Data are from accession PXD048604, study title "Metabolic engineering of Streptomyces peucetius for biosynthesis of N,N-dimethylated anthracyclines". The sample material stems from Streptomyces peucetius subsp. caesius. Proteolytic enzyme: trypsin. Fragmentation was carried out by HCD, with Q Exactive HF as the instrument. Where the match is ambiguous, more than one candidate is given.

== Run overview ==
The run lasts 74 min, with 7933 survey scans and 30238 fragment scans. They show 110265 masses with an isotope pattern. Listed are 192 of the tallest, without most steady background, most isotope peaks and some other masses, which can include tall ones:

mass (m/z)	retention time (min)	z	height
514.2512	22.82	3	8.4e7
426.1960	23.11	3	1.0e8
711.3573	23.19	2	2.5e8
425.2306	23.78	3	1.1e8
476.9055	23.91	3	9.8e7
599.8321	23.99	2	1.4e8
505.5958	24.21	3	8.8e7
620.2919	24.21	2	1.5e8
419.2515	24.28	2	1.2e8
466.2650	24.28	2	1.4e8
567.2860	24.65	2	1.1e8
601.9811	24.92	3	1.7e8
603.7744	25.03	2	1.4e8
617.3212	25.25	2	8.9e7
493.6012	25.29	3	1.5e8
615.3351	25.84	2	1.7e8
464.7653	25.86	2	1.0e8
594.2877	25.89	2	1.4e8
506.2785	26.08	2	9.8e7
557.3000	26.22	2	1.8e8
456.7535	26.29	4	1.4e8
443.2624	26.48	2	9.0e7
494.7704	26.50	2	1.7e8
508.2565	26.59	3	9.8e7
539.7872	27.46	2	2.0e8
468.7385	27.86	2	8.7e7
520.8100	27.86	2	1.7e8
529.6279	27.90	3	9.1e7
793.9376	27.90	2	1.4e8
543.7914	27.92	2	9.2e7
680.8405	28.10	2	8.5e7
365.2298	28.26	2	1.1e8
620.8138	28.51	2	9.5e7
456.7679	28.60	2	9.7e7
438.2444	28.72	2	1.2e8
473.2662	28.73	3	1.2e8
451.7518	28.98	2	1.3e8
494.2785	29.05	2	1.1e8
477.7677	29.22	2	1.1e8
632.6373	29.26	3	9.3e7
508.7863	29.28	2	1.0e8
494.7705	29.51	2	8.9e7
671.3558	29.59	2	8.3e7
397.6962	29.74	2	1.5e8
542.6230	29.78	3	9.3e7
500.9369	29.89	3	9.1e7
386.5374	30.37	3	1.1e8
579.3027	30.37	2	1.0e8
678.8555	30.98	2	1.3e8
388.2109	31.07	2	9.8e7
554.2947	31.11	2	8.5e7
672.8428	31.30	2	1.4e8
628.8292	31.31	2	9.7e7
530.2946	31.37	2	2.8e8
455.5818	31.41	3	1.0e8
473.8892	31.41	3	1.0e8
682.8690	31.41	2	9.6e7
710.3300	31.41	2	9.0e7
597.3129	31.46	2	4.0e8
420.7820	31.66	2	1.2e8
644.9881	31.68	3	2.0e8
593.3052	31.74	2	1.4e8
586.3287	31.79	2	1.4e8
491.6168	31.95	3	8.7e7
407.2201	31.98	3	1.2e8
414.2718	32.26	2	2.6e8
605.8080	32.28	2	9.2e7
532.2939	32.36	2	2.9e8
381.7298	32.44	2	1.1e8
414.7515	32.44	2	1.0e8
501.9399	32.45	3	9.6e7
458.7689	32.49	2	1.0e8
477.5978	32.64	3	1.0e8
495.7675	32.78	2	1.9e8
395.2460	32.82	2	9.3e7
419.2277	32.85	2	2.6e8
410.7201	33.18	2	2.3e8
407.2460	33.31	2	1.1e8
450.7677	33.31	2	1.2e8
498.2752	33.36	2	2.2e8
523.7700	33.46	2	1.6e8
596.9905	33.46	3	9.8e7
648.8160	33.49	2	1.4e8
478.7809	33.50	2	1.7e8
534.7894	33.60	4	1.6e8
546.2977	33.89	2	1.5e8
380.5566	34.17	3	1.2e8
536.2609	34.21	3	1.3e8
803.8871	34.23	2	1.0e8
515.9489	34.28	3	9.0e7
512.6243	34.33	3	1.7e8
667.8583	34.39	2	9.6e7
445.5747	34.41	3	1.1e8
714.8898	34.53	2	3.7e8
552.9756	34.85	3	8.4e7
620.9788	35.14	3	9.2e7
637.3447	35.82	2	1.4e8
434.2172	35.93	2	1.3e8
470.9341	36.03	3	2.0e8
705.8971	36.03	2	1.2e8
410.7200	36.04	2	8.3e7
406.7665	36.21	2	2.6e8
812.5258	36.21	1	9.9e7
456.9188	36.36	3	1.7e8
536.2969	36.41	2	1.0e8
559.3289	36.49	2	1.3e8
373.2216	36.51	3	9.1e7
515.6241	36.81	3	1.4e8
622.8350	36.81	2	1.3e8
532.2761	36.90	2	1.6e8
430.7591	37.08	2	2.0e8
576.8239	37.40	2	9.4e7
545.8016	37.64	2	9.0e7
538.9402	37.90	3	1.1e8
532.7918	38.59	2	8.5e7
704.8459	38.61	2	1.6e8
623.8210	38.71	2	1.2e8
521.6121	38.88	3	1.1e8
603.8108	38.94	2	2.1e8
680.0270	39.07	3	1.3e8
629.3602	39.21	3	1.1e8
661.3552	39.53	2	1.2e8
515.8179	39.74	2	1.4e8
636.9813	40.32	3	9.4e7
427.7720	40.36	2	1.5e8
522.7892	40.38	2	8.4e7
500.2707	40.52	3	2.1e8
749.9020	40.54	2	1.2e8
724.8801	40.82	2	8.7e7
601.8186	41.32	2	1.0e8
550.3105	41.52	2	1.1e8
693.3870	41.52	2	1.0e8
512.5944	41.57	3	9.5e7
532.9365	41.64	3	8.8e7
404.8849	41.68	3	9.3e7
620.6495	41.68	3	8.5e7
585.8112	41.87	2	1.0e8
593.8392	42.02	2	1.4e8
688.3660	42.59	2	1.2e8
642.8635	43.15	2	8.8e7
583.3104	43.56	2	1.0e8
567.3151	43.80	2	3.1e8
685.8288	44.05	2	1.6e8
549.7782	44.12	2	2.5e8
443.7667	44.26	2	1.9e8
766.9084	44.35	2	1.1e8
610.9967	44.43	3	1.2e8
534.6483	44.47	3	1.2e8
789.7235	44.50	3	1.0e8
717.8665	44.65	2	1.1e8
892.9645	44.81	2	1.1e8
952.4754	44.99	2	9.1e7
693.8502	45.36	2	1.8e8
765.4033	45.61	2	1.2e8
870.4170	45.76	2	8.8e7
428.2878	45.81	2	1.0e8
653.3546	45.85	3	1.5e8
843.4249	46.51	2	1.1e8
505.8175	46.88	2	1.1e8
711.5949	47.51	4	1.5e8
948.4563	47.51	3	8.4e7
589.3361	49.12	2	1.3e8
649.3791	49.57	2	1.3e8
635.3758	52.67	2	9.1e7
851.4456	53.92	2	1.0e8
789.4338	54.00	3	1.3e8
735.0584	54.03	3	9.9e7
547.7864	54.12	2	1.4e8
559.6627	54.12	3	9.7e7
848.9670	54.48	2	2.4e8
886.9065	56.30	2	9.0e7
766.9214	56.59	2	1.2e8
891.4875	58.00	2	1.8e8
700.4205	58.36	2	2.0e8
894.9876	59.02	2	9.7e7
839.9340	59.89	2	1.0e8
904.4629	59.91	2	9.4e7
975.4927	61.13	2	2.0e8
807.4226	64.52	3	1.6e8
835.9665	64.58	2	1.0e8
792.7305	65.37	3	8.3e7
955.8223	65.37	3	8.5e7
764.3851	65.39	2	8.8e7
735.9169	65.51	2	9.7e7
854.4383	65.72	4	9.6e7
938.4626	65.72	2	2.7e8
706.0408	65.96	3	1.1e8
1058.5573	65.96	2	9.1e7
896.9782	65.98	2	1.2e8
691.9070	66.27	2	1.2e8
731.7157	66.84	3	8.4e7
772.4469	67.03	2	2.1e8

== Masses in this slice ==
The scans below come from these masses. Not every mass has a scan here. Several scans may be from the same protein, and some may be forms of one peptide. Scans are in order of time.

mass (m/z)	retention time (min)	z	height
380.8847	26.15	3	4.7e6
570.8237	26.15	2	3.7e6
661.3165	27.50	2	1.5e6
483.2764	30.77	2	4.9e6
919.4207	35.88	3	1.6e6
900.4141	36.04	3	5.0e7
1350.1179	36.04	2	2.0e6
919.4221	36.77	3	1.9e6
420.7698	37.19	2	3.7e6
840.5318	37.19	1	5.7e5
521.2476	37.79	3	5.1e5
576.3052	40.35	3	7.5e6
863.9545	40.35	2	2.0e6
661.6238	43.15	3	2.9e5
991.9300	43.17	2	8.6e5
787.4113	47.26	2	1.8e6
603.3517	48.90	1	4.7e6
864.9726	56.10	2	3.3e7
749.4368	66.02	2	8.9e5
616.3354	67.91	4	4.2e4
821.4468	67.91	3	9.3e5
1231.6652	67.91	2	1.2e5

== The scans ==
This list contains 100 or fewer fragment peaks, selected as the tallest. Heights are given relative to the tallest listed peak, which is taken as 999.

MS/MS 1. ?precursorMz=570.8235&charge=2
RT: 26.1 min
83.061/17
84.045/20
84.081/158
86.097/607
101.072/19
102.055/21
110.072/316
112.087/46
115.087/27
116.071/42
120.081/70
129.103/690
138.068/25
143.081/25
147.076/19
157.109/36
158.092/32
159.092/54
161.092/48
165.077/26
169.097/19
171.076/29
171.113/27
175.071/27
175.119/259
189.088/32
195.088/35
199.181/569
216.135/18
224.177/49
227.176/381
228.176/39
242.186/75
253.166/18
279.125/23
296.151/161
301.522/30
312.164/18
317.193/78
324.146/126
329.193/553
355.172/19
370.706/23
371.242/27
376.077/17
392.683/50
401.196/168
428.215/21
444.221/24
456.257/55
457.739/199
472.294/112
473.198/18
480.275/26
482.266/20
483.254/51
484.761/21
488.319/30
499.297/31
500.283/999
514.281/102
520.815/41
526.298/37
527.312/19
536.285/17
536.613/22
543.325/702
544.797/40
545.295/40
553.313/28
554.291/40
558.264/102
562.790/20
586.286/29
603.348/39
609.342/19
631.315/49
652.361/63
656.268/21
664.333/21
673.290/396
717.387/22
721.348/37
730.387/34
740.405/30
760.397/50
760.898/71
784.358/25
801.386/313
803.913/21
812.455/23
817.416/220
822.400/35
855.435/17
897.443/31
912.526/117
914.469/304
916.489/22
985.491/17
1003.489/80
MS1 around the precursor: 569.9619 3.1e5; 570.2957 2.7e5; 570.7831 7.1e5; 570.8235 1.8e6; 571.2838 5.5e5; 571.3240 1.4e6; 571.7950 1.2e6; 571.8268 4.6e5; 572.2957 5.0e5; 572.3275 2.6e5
Assigned peaks: 175.12 = y1 | 329.19 = y3 | 444.22 = y4 | 558.26 = y5 | 673.29 = y6 | 801.39 = y7 | 401.20 = y7(2+) | 914.47 = y8 | 457.74 = y8(2+) | 514.28 = y9(2+) | 227.18 = b2 | 812.46 = b7 | 157.11 = y1-H2O | 158.09 = y1-NH3 | 312.16 = y3-NH3 | 656.27 = y6-NH3 | 784.36 = y7-NH3 | 392.68 = y7-NH3(2+) | 897.44 = y8-NH3 | 199.18 = a2 | 242.19 = LK internal | 473.20 = KDND internal | 84.08 = immonium K-NH3 | 86.10 = immonium L/I | 112.09 = immonium R-NH3
Match: LLLKDNDGPR [0.99]
Likely interfering peptide: SSLDHDTVLR, charge 2, m/z 571.80; its peaks: 175.07 = b2 | 488.32 = y4 | 603.35 = y5 | 740.41 = y6 | 855.44 = y7

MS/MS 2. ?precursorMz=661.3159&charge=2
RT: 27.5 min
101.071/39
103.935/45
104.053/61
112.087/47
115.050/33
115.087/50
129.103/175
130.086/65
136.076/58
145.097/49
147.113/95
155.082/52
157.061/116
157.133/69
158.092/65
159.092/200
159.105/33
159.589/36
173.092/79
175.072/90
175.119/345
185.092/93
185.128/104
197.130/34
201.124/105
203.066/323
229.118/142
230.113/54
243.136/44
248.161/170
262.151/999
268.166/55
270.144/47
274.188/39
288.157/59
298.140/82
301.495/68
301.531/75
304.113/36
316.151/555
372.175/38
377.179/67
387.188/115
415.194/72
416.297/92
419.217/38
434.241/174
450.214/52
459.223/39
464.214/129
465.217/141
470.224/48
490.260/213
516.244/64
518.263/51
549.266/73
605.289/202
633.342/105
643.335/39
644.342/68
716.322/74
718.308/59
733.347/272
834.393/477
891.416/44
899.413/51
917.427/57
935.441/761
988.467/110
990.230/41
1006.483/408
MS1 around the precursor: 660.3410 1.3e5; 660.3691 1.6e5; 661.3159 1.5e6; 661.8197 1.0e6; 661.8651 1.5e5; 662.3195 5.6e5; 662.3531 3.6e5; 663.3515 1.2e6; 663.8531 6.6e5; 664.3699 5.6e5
Assigned peaks: 175.12 = y1 | 262.15 = y2 | 377.18 = y3 | 490.26 = y4 | 605.29 = y5 | 733.35 = y6 | 834.39 = y7 | 935.44 = y8 | 1006.48 = y9 | 203.07 = b2 | 316.15 = b3 | 387.19 = b4 | 158.09 = y1-NH3 | 716.32 = y6-NH3 | 917.43 = y8-H2O | 459.22 = y8-H2O(2+) | 988.47 = y9-H2O | 298.14 = b3-H2O | 470.22 = b5-H2O | 175.07 = a2 | 288.16 = a3 | 145.10 = AT-CO internal | 155.08 = AT-H2O internal | 157.13 = LA-CO internal | 173.09 = AT internal | 185.13 = LA internal | 201.12 = DL-CO internal | 229.12 = DL internal | 230.11 = TQ internal | 101.07 = immonium Q | 112.09 = immonium R-NH3
Match: SDLATTQDLDSR [0.99]

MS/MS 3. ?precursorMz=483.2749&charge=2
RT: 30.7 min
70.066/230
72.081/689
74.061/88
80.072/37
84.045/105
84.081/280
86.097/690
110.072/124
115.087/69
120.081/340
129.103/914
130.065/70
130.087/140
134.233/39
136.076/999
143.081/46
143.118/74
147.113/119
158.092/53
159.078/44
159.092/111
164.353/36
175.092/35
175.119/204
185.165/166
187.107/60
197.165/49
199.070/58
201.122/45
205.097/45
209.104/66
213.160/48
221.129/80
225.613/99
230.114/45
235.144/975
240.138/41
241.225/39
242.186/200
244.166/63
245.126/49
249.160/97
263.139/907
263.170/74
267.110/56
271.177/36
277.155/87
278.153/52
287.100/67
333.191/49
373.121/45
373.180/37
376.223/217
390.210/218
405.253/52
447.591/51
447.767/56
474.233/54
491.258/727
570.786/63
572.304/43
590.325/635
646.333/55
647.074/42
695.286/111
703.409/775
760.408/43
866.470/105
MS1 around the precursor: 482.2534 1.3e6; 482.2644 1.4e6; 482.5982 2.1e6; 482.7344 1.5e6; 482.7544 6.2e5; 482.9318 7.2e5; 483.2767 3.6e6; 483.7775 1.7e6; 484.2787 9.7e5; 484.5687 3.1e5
Assigned peaks: 175.12 = y1 | 333.19 = y3 | 390.21 = y4 | 491.26 = y5 | 590.33 = y6 | 703.41 = y7 | 866.47 = y8 | 263.14 = b2 | 376.22 = b3 | 158.09 = y1-NH3 | 373.18 = y4-NH3 | 474.23 = y5-NH3 | 245.13 = b2-H2O | 235.14 = a2 | 159.08 = TG internal | 185.17 = IV-CO internal | 201.12 = VT internal | 213.16 = IV internal | 230.11 = TGA internal | 249.16 = YI-CO internal | 277.16 = YI internal | 72.08 = immonium V | 74.06 = immonium T | 86.10 = immonium L/I | 136.08 = immonium Y
Match: VYIVTGASR [0.50] / VYLVTGASR [0.50]

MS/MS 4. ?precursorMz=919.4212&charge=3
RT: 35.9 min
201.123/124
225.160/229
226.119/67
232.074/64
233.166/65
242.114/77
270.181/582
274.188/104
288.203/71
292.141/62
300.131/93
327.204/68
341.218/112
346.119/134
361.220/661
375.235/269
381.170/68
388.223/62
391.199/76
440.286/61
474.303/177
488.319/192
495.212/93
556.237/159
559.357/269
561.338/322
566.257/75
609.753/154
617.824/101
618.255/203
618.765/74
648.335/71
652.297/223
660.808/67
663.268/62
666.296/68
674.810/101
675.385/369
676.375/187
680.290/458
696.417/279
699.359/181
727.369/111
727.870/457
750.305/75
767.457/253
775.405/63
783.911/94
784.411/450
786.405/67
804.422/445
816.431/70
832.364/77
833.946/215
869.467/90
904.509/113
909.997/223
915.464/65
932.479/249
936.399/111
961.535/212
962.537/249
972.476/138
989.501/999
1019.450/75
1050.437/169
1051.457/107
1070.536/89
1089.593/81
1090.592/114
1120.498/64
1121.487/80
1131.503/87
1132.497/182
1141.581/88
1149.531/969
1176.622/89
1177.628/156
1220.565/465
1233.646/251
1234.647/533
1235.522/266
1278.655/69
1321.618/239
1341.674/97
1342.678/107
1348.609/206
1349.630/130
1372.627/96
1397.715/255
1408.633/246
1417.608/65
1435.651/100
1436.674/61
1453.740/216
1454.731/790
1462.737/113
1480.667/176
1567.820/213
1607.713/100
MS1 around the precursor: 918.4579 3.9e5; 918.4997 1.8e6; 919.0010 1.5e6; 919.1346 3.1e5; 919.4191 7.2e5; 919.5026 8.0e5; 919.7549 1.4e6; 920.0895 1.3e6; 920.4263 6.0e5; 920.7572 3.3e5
Assigned peaks: 274.19 = y2 | 361.22 = y3 | 474.30 = y4 | 561.34 = y5 | 675.39 = y6 | 804.42 = y7 | 932.48 = y8 | 989.50 = y9 | 1149.53 = y10 | 1220.57 = y11 | 1321.62 = y12 | 1408.63 = y13 | 300.13 = b3 | 680.29 = b5 | 1019.45 = b8 | 1120.50 = b9 | 1235.52 = b10 | 618.26 = b10(2+) | 1348.61 = b11 | 674.81 = b11(2+) | 1435.65 = b12 | 1607.71 = b14 | 786.41 = y7-H2O | 915.46 = y8-NH3 | 972.48 = y9-NH3 | 1131.50 = y10-H2O | 1132.50 = y10-NH3 | 566.26 = y10-H2O(2+) | 652.30 = y12-H2O(2+) | 663.27 = b5-NH3 | 609.75 = b10-NH3(2+) | 666.30 = b11-NH3(2+) | 1417.61 = b12-H2O | 201.12 = LS internal | 226.12 = PQ internal | 232.07 = AC(+57.02) internal | 292.14 = H(+57.02)P internal | 346.12 = C(+57.02)GQ internal | 381.17 = WH(+57.02) internal | 495.21 = NWH(+57.02) internal | 556.24 = PQNTD internal
Match: NANWH(+57.02)PQNTDLSTAC(+57.02)GQENSISVR [0.70]

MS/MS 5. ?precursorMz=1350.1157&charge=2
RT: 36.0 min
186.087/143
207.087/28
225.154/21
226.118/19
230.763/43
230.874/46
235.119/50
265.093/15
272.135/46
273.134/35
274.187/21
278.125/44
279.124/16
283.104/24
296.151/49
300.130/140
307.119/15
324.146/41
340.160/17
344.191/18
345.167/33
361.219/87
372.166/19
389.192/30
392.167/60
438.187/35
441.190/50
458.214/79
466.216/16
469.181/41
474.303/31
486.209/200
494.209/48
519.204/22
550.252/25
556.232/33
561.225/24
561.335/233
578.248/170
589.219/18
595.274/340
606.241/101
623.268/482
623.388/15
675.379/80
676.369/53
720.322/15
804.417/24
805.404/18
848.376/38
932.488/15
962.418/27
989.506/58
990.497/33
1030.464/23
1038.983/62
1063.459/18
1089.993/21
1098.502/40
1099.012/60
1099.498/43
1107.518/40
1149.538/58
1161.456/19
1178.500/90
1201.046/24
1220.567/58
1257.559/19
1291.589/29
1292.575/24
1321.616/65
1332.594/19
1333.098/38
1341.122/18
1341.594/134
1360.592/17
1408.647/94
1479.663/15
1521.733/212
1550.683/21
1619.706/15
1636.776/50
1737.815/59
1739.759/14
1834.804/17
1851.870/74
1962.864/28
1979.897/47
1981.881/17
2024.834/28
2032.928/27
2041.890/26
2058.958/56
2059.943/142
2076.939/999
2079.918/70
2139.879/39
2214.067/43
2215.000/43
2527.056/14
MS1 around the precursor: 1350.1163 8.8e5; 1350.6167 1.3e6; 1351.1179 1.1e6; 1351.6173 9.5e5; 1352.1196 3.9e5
Assigned peaks: 274.19 = y2 | 361.22 = y3 | 474.30 = y4 | 561.34 = y5 | 675.38 = y6 | 804.42 = y7 | 932.49 = y8 | 989.51 = y9 | 1149.54 = y10 | 1220.57 = y11 | 1321.62 = y12 | 1408.65 = y13 | 1521.73 = y14 | 1636.78 = y15 | 1737.82 = y16 | 1851.87 = y17 | 1979.90 = y18 | 2076.94 = y19 | 1038.98 = y19(2+) | 1107.52 = y20(2+) | 1257.56 = y22(2+) | 186.09 = b2 | 300.13 = b3 | 486.21 = b4 | 623.27 = b5 | 720.32 = b6 | 848.38 = b7 | 962.42 = b8 | 1063.46 = b9 | 1178.50 = b10 | 1291.59 = b11 | 1479.66 = b13 | 1550.68 = b14 | 2024.83 = b18 | 344.19 = y3-NH3 | 1619.71 = y15-NH3 | 1834.80 = y17-NH3 | 1962.86 = y18-NH3 | 2058.96 = y19-H2O | 2059.94 = y19-NH3 | 1030.46 = y19-NH3(2+) | 1098.50 = y20-H2O(2+) | 1099.01 = y20-NH3(2+) | 283.10 = b3-NH3 | 469.18 = b4-NH3 | 606.24 = b5-NH3 | 1161.46 = b10-NH3 | 1360.59 = b12-H2O | 272.14 = a3 | 458.21 = a4 | 595.27 = a5 | 1341.12 = p-H2O(2+) | 1341.59 = p-NH3(2+) | 226.12 = PQ internal | 235.12 = HP internal | 296.15 = WH-CO internal | 324.15 = WH internal | 340.16 = PQN internal | 372.17 = ANW internal | 438.19 = NWH internal | 556.23 = PQNTD internal
Match: NANWHPQNTDLSTAC(+57.02)GQENSISVR [0.99]

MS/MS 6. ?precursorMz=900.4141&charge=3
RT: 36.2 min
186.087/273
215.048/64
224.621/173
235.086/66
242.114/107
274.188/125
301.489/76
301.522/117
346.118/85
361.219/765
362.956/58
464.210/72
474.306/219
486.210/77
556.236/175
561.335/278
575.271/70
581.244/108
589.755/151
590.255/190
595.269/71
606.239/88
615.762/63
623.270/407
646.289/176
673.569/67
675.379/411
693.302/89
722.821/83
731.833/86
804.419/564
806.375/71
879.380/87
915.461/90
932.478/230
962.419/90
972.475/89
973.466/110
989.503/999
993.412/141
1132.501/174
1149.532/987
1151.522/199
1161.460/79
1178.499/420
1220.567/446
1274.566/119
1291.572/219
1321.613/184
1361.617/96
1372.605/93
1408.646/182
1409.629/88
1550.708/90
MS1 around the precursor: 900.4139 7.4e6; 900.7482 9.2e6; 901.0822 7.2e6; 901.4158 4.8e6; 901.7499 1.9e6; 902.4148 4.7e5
The same neutral mass as scan 5, at another charge and at about the same time. Shared peaks include that scan's y6, y7, y8, y9, y10, y11, y12 and y13.
Assigned peaks: 274.19 = y2 | 361.22 = y3 | 474.31 = y4 | 561.34 = y5 | 675.38 = y6 | 804.42 = y7 | 932.48 = y8 | 989.50 = y9 | 1149.53 = y10 | 575.27 = y10(2+) | 1220.57 = y11 | 1321.61 = y12 | 1408.65 = y13 | 186.09 = b2 | 486.21 = b4 | 623.27 = b5 | 962.42 = b8 | 1178.50 = b10 | 589.76 = b10(2+) | 1291.57 = b11 | 646.29 = b11(2+) | 1550.71 = b14 | 915.46 = y8-NH3 | 972.48 = y9-NH3 | 1132.50 = y10-NH3 | 606.24 = b5-NH3 | 1161.46 = b10-NH3 | 581.24 = b10-NH3(2+) | 1274.57 = b11-NH3 | 595.27 = a5 | 346.12 = C(+57.02)GQ internal | 556.24 = PQNTD internal | 590.26 = b10(2+)+i
Match: NANWHPQNTDLSTAC(+57.02)GQENSISVR [0.99]

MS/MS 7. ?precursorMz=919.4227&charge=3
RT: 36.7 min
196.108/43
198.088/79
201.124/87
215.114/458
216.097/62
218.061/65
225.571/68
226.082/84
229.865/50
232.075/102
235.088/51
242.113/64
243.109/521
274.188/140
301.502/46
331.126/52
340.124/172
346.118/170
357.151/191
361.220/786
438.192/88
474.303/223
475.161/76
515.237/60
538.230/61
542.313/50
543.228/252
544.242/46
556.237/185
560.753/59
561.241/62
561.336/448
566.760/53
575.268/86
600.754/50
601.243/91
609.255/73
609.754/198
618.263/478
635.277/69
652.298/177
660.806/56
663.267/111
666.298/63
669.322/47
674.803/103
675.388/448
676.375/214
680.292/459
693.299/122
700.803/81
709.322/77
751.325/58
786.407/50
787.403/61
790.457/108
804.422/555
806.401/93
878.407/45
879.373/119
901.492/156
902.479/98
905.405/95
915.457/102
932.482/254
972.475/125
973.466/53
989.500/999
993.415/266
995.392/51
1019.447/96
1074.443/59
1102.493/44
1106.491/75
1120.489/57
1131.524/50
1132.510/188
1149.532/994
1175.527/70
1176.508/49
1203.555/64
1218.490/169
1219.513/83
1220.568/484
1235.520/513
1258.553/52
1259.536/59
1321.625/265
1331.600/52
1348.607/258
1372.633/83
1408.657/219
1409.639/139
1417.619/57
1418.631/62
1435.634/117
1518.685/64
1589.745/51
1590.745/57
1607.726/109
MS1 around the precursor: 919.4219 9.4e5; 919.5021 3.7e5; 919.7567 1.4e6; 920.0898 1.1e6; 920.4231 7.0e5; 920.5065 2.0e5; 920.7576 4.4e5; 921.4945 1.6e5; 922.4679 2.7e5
Assigned peaks: none
Match: unknown

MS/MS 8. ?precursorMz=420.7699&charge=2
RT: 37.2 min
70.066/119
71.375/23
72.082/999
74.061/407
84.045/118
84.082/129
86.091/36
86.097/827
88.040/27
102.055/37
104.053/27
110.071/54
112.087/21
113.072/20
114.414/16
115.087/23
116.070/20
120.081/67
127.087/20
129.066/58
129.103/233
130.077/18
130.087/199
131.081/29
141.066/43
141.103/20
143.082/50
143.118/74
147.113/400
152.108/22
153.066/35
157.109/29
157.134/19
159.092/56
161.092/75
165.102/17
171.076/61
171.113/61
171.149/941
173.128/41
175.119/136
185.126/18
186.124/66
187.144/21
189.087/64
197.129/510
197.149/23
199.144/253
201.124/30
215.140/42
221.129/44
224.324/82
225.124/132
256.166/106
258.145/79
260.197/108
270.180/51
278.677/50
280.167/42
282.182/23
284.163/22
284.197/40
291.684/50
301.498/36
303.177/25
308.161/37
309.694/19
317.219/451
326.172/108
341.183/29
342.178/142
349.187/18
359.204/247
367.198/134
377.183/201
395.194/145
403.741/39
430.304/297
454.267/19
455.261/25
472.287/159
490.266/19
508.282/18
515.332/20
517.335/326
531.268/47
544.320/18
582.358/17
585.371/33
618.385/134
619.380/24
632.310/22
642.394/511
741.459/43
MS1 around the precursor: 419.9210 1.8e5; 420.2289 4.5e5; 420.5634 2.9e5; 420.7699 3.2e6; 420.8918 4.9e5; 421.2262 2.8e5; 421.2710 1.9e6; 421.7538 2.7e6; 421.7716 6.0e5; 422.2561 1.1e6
Assigned peaks: 175.12 = y1 | 359.20 = y3 | 472.29 = y4 | 585.37 = y5 | 642.39 = y6 | 741.46 = y7 | 199.14 = b2 | 256.17 = b3 | 157.11 = y1-H2O | 342.18 = y3-NH3 | 455.26 = y4-NH3 | 171.15 = a2 | 143.12 = GL-CO internal | 171.11 = GL internal | 270.18 = VGL internal | 284.20 = GLL internal | 70.07 = immonium P | 72.08 = immonium V | 86.10 = immonium L/I | 112.09 = immonium R-NH3
Match: VVGLLPSR [0.99]

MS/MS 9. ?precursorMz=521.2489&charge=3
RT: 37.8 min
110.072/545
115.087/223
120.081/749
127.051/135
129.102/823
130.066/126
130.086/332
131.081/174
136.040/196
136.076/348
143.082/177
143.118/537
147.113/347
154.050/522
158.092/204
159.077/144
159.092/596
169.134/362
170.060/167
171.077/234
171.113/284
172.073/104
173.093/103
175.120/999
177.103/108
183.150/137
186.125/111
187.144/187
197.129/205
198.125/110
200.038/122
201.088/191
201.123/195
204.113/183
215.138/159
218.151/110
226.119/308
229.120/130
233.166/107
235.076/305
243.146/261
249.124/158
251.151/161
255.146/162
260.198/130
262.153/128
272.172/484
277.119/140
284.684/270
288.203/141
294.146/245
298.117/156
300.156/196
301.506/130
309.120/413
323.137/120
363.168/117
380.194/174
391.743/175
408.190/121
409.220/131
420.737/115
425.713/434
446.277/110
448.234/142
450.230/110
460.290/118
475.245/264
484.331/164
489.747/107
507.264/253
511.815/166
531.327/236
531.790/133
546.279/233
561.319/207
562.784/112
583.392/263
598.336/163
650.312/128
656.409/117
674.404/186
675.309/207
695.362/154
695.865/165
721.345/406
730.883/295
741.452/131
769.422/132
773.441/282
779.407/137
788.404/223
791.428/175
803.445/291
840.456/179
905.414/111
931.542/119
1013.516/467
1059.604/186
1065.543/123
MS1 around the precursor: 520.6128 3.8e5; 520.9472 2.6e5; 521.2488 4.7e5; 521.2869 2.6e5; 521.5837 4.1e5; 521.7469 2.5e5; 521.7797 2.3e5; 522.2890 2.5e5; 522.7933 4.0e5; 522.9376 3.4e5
Assigned peaks: 175.12 = y1 | 262.15 = y2 | 409.22 = y3 | 546.28 = y4 | 788.40 = y6 | 1013.52 = y8 | 507.26 = y8(2+) | 235.08 = b2 | 158.09 = y1-NH3 | 562.78 = y9-NH3(2+) | 171.08 = b2-CH4SO | 380.19 = IEH internal | 110.07 = immonium H | 120.08 = immonium F | 159.09 = immonium W
Match: SM(+15.99)WQPQIEHFSR [0.99]

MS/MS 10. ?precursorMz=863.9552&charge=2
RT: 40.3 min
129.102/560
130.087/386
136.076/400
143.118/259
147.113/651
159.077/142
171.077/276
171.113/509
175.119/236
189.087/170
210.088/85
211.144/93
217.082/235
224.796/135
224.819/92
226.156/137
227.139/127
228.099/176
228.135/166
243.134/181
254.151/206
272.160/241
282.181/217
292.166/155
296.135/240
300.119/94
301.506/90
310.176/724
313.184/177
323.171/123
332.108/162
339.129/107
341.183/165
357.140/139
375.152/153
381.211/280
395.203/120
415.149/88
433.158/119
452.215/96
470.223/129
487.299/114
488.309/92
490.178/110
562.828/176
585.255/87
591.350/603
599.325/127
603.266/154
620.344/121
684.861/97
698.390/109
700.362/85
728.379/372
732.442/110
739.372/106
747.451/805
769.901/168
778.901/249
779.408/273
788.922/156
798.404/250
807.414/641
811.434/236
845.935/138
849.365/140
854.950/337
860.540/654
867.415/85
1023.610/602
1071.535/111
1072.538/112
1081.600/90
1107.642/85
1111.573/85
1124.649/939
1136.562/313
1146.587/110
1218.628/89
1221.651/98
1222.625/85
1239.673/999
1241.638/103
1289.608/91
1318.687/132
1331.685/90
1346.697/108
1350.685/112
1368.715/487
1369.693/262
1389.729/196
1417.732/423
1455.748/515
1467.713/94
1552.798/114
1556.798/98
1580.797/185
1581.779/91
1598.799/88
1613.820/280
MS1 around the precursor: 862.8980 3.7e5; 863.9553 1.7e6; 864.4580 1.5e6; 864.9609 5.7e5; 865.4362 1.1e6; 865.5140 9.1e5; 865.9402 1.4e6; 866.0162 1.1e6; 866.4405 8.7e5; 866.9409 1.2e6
Assigned peaks: 147.11 = y1 | 310.18 = y2 | 381.21 = y3 | 591.35 = y5 | 747.45 = y6 | 860.54 = y7 | 1124.65 = y9 | 562.83 = y9(2+) | 1239.67 = y10 | 620.34 = y10(2+) | 1368.72 = y11 | 684.86 = y11(2+) | 1455.75 = y12 | 728.38 = y12(2+) | 1556.80 = y13 | 778.90 = y13(2+) | 1613.82 = y14 | 807.41 = y14(2+) | 171.11 = b2 | 272.16 = b3 | 603.27 = b6 | 1136.56 = b10 | 1346.70 = b12 | 1417.73 = b13 | 1580.80 = b14 | 129.10 = y1-H2O | 130.09 = y1-NH3 | 292.17 = y2-H2O | 769.90 = y13-H2O(2+) | 798.40 = y14-H2O(2+) | 254.15 = b3-H2O | 341.18 = b4-H2O | 470.22 = b5-H2O | 585.26 = b6-H2O | 849.37 = b8-H2O | 700.36 = b13-H2O(2+) | 143.12 = a2 | 1389.73 = a13 | 1552.80 = a14 | 854.95 = p-H2O(2+) | 159.08 = GT internal | 171.08 = TS-H2O internal | 189.09 = TS internal | 211.14 = PL internal | 217.08 = SE internal | 282.18 = PLA internal | 332.11 = SED internal | 375.15 = GTSE internal | 433.16 = TSED internal | 136.08 = immonium Y | 779.41 = y13(2+)+i
Match: IGTSEDTYIRPLAYK [0.99]

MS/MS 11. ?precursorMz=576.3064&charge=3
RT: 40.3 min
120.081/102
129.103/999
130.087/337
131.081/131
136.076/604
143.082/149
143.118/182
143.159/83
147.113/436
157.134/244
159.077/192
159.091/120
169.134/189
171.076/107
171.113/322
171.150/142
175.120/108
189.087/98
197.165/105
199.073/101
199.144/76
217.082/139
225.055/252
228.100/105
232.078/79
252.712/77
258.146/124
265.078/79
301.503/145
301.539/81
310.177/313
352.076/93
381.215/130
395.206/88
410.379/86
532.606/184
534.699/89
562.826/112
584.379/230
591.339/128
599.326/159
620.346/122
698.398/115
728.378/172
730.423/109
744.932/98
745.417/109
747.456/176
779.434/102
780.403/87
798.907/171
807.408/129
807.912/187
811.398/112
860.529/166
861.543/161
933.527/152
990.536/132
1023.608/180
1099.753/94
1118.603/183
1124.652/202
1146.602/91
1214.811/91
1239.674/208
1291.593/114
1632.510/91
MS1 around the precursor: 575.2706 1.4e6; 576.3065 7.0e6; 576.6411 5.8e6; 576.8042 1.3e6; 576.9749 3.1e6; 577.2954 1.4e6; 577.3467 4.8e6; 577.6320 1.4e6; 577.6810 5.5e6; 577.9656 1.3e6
Same neutral mass as scan 10, at another charge and at about the same time. Recurring here: scan 10's y6, y7, y9, y9(2+), y10, y10(2+), y12(2+) and y14(2+).
Assigned peaks: 147.11 = y1 | 310.18 = y2 | 381.22 = y3 | 591.34 = y5 | 747.46 = y6 | 860.53 = y7 | 1023.61 = y8 | 1124.65 = y9 | 562.83 = y9(2+) | 1239.67 = y10 | 620.35 = y10(2+) | 728.38 = y12(2+) | 807.41 = y14(2+) | 171.11 = b2 | 129.10 = y1-H2O | 130.09 = y1-NH3 | 730.42 = y6-NH3 | 798.91 = y14-NH3(2+) | 143.12 = a2 | 136.08 = immonium Y | 807.91 = y14(2+)+i
Match: IGTSEDTYIRPLAYK [0.99]

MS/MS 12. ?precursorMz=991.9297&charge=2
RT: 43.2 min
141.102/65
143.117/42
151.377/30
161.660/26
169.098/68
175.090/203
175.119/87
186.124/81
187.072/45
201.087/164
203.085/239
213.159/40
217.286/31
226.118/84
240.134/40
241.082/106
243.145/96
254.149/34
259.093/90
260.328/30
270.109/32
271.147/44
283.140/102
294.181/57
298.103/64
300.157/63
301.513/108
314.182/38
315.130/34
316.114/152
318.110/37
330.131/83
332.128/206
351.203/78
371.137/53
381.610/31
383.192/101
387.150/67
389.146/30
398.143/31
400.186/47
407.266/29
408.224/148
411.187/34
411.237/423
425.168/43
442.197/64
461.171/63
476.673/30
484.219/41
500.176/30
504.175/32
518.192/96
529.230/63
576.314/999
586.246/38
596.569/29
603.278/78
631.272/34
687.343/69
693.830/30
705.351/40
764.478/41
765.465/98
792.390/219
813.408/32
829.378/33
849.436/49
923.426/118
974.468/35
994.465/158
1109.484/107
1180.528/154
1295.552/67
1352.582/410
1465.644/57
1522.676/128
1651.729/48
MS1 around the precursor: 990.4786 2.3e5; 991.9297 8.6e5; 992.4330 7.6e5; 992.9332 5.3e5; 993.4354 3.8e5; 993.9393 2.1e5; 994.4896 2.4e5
Assigned peaks: 294.18 = y2 | 351.20 = y3 | 408.22 = y4 | 576.31 = y6 | 705.35 = y7 | 792.39 = y8 | 923.43 = y9 | 994.47 = y10 | 1109.48 = y11 | 1180.53 = y12 | 1295.55 = y13 | 1352.58 = y14 | 1465.64 = y15 | 1522.68 = y16 | 1651.73 = y17 | 203.09 = b2 | 332.13 = b3 | 461.17 = b4 | 518.19 = b5 | 631.27 = b6 | 687.34 = y7-H2O | 500.18 = b5-H2O | 175.09 = a2 | 603.28 = a6 | 141.10 = PA-CO internal | 169.10 = PA internal | 186.12 = GK internal | 187.07 = EG internal | 201.09 = AE internal | 226.12 = PAG internal | 241.08 = EE-H2O internal | 243.15 = GGK internal | 259.09 = EE internal | 283.14 = PAGG internal | 298.10 = EEG-H2O internal | 300.16 = EGI internal | 314.18 = AGGK internal | 316.11 = EEG internal | 318.11 = DAM internal | 330.13 = AEE internal | 387.15 = AEEG internal | 389.15 = ADAM internal | 411.24 = PAGGK internal
Match: MAEEGIGDADAMSEPAGGKF [0.99]

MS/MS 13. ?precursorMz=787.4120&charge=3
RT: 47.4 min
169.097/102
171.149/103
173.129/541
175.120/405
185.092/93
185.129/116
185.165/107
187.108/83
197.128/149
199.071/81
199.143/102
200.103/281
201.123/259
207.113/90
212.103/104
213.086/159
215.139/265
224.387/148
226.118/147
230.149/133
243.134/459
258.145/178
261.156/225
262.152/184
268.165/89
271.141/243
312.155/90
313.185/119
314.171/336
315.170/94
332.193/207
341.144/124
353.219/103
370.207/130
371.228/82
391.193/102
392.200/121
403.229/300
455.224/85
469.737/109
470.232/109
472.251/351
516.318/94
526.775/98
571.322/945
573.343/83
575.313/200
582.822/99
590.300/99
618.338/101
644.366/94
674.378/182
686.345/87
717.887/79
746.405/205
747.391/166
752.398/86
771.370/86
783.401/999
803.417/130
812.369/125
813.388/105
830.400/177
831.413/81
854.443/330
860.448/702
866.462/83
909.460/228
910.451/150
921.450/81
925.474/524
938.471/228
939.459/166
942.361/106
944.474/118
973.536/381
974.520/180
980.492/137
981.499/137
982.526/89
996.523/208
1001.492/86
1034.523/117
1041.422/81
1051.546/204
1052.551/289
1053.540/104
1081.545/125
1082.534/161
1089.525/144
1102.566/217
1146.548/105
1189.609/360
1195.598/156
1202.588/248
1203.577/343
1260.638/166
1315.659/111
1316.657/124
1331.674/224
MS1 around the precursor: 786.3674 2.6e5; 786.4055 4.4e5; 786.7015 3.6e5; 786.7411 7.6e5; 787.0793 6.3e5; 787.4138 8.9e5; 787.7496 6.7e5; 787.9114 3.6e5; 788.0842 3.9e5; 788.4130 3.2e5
Assigned peaks: 261.16 = y2 | 332.19 = y3 | 403.23 = y4 | 516.32 = y5 | 644.37 = y6 | 944.47 = y9 | 1001.49 = y10 | 1202.59 = y13 | 1315.66 = y14 | 201.12 = b2 | 830.40 = b9 | 315.17 = y3-NH3 | 314.17 = y6-NH3(2+) | 1034.52 = y22-H2O(2+) | 812.37 = b9-H2O | 925.47 = b10-H2O | 173.13 = a2 | 1316.66 = y14+i
Match: TVADEGSLGIVIGGSGNGEQIAANK isolated at M+3 [0.90]

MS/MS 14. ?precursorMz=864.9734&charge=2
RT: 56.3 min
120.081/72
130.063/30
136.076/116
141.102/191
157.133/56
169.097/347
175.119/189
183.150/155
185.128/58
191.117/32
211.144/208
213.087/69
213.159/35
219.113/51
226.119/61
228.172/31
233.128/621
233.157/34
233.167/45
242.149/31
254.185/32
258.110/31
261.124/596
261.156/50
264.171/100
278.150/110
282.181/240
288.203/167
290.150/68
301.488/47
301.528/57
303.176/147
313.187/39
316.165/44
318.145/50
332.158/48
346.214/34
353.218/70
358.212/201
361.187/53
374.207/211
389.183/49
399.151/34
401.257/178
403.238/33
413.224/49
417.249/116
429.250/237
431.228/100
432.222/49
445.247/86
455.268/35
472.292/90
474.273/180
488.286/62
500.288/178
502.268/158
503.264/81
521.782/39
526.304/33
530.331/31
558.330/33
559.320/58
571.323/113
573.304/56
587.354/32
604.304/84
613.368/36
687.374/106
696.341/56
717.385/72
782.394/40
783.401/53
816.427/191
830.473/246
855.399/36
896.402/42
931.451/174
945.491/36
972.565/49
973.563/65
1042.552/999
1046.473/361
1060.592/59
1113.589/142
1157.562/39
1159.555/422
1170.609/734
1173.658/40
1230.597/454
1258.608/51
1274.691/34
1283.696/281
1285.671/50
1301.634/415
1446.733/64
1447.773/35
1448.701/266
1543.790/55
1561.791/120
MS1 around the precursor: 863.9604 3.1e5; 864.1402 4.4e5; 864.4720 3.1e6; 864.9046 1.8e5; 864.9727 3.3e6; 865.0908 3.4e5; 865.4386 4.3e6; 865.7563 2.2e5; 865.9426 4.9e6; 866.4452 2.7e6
Assigned peaks: none
Match: unassigned
Seems to contain ions of: APLFAALDDEQAAELR, charge 2, m/z 865.44; its peaks: 169.10 = b2 | 175.12 = y1 | 282.18 = b3 | 288.20 = y2 | 429.25 = b4 | 488.29 = y4 | 500.29 = b5 | 559.32 = y5 | 571.32 = b6 | 687.37 = y6 | 816.43 = y7 | 931.45 = y8 | 1046.47 = y9 | 1159.56 = y10 | 1230.60 = y11 | 1301.63 = y12 | 1448.70 = y13 | 1561.79 = y14

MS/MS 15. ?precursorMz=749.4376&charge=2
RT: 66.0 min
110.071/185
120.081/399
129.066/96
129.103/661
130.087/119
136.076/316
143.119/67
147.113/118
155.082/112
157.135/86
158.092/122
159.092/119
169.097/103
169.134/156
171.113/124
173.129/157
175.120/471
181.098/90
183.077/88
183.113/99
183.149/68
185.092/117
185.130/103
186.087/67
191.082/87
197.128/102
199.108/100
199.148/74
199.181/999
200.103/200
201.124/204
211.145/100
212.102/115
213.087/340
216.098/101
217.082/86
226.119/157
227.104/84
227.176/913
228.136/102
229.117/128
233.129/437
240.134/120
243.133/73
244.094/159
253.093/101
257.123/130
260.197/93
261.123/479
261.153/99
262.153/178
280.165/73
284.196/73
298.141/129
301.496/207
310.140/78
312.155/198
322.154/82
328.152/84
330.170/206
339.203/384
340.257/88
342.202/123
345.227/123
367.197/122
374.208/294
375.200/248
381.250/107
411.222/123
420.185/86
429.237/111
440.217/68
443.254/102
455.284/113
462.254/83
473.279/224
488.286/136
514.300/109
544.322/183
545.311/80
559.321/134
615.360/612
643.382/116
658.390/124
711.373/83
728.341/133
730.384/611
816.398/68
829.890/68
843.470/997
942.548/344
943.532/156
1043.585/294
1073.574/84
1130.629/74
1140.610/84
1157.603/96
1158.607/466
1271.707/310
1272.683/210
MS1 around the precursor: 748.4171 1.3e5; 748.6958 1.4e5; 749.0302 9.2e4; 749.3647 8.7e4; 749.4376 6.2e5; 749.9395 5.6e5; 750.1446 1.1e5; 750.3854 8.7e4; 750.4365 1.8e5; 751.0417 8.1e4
Assigned peaks: 175.12 = y1 | 345.23 = y3 | 473.28 = y4 | 544.32 = y5 | 615.36 = y6 | 730.38 = y7 | 843.47 = y8 | 942.55 = y9 | 1043.59 = y10 | 1158.61 = y11 | 1271.71 = y12 | 227.18 = b2 | 340.26 = b3 | 455.28 = b4 | 158.09 = y1-NH3 | 1140.61 = y11-H2O | 199.18 = a2 | 257.12 = AQG internal | 342.20 = LLD internal | 429.24 = LDTV internal
Match: LLLDTVLDAAQGLR [0.99]

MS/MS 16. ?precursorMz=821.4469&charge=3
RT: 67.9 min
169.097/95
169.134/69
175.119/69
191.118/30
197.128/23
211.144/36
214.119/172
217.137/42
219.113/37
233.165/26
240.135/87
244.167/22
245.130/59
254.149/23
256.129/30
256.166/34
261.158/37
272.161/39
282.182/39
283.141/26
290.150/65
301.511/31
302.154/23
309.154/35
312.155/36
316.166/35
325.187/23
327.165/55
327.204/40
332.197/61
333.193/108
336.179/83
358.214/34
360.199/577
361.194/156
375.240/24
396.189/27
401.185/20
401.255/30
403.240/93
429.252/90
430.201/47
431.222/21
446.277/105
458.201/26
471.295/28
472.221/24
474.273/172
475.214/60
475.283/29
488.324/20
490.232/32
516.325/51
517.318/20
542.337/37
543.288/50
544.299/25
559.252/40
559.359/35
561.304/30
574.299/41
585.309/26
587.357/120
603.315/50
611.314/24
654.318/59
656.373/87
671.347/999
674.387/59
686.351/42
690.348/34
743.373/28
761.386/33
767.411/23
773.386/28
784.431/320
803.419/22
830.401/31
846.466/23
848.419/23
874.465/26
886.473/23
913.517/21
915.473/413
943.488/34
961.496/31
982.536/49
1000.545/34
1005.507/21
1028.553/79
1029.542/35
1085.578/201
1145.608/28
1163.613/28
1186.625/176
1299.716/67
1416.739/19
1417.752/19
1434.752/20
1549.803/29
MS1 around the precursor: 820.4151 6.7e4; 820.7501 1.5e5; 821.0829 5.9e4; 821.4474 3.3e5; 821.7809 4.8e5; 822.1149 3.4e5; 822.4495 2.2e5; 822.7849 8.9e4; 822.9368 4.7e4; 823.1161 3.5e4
Assigned peaks: 175.12 = y1 | 360.20 = y4 | 574.30 = y6 | 671.35 = y7 | 336.18 = y7(2+) | 784.43 = y8 | 915.47 = y9 | 1028.55 = y10 | 1085.58 = y11 | 543.29 = y11(2+) | 1186.63 = y12 | 1299.72 = y13 | 1549.80 = y15 | 214.12 = b3 | 474.27 = b5 | 587.36 = b6 | 674.39 = b7 | 913.52 = b10 | 1000.55 = b11 | 1163.61 = b12 | 1434.75 = b15 | 458.20 = y5-NH3 | 654.32 = y7-NH3 | 767.41 = y8-NH3 | 585.31 = y12-NH3(2+) | 656.37 = b7-H2O | 982.54 = b11-H2O | 1145.61 = b12-H2O | 1416.74 = b15-H2O | 446.28 = a5 | 559.36 = a6 | 169.10 = PA internal | 169.13 = PV-CO internal | 191.12 = AF-CO internal | 197.13 = PV internal | 211.14 = LP internal | 217.14 = IM-CO internal | 219.11 = AF internal | 233.17 = FL-CO internal | 240.14 = PAA internal | 245.13 = IM internal | 254.15 = LTG-H2O internal | 256.13 = SPA internal | 261.16 = FL internal | 272.16 = LTG internal | 290.15 = AAF internal | 302.15 = GIM internal | 312.16 = PVD internal | 327.17 = SPAA internal | 332.20 = AFL internal | 358.21 = IML internal | 490.23 = PAASY internal | 603.32 = PAASYL internal | 1417.75 = b15-H2O+i
Match: AAAFLLSPAASYLTGIMLPVDGGAR [0.99]

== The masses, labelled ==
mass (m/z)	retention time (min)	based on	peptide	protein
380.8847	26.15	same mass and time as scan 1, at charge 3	LLLKDNDGPR	-
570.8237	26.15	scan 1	LLLKDNDGPR	-
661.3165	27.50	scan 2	SDLATTQDLDSR	-
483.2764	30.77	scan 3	VYIVTGASR (I or L uncertain)	SDR family oxidoreductase (A0ABY6I3E0)
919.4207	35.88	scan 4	NANWH(+57.02)PQNTDLSTAC(+57.02)GQENSISVR (uncertain)	-
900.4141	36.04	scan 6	NANWHPQNTDLSTAC(+57.02)GQENSISVR	-
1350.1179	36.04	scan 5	NANWHPQNTDLSTAC(+57.02)GQENSISVR	-
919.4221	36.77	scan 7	unassigned	-
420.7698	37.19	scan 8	VVGLLPSR	SDR family oxidoreductase (A0ABY6I3E0)
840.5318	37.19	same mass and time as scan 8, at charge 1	VVGLLPSR	SDR family oxidoreductase (A0ABY6I3E0)
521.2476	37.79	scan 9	SM(+15.99)WQPQIEHFSR	-
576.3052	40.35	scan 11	IGTSEDTYIRPLAYK	-
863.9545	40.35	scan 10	IGTSEDTYIRPLAYK	-
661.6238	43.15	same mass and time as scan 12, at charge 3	MAEEGIGDADAMSEPAGGKF	-
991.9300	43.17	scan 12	MAEEGIGDADAMSEPAGGKF	-
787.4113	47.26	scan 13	TVADEGSLGIVIGGSGNGEQIAANK isolated at M+3	-
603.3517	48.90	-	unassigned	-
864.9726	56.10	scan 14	unassigned	-
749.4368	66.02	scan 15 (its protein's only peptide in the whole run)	LLLDTVLDAAQGLR	NYN domain-containing protein (A0ABY6I452) (rests on one peptide)
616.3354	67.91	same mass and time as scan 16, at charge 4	AAAFLLSPAASYLTGIMLPVDGGAR	SDR family oxidoreductase (A0ABY6I3E0)
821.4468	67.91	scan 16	AAAFLLSPAASYLTGIMLPVDGGAR	SDR family oxidoreductase (A0ABY6I3E0)
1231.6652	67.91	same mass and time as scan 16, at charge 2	AAAFLLSPAASYLTGIMLPVDGGAR	SDR family oxidoreductase (A0ABY6I3E0)

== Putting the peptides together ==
- Scans 3, 8 and 16: 3 peptides of SDR family oxidoreductase (OGH68_07975, A0ABY6I3E0). These scans cover residues 9-17, 176-183 and 224-248 of its 251 residues.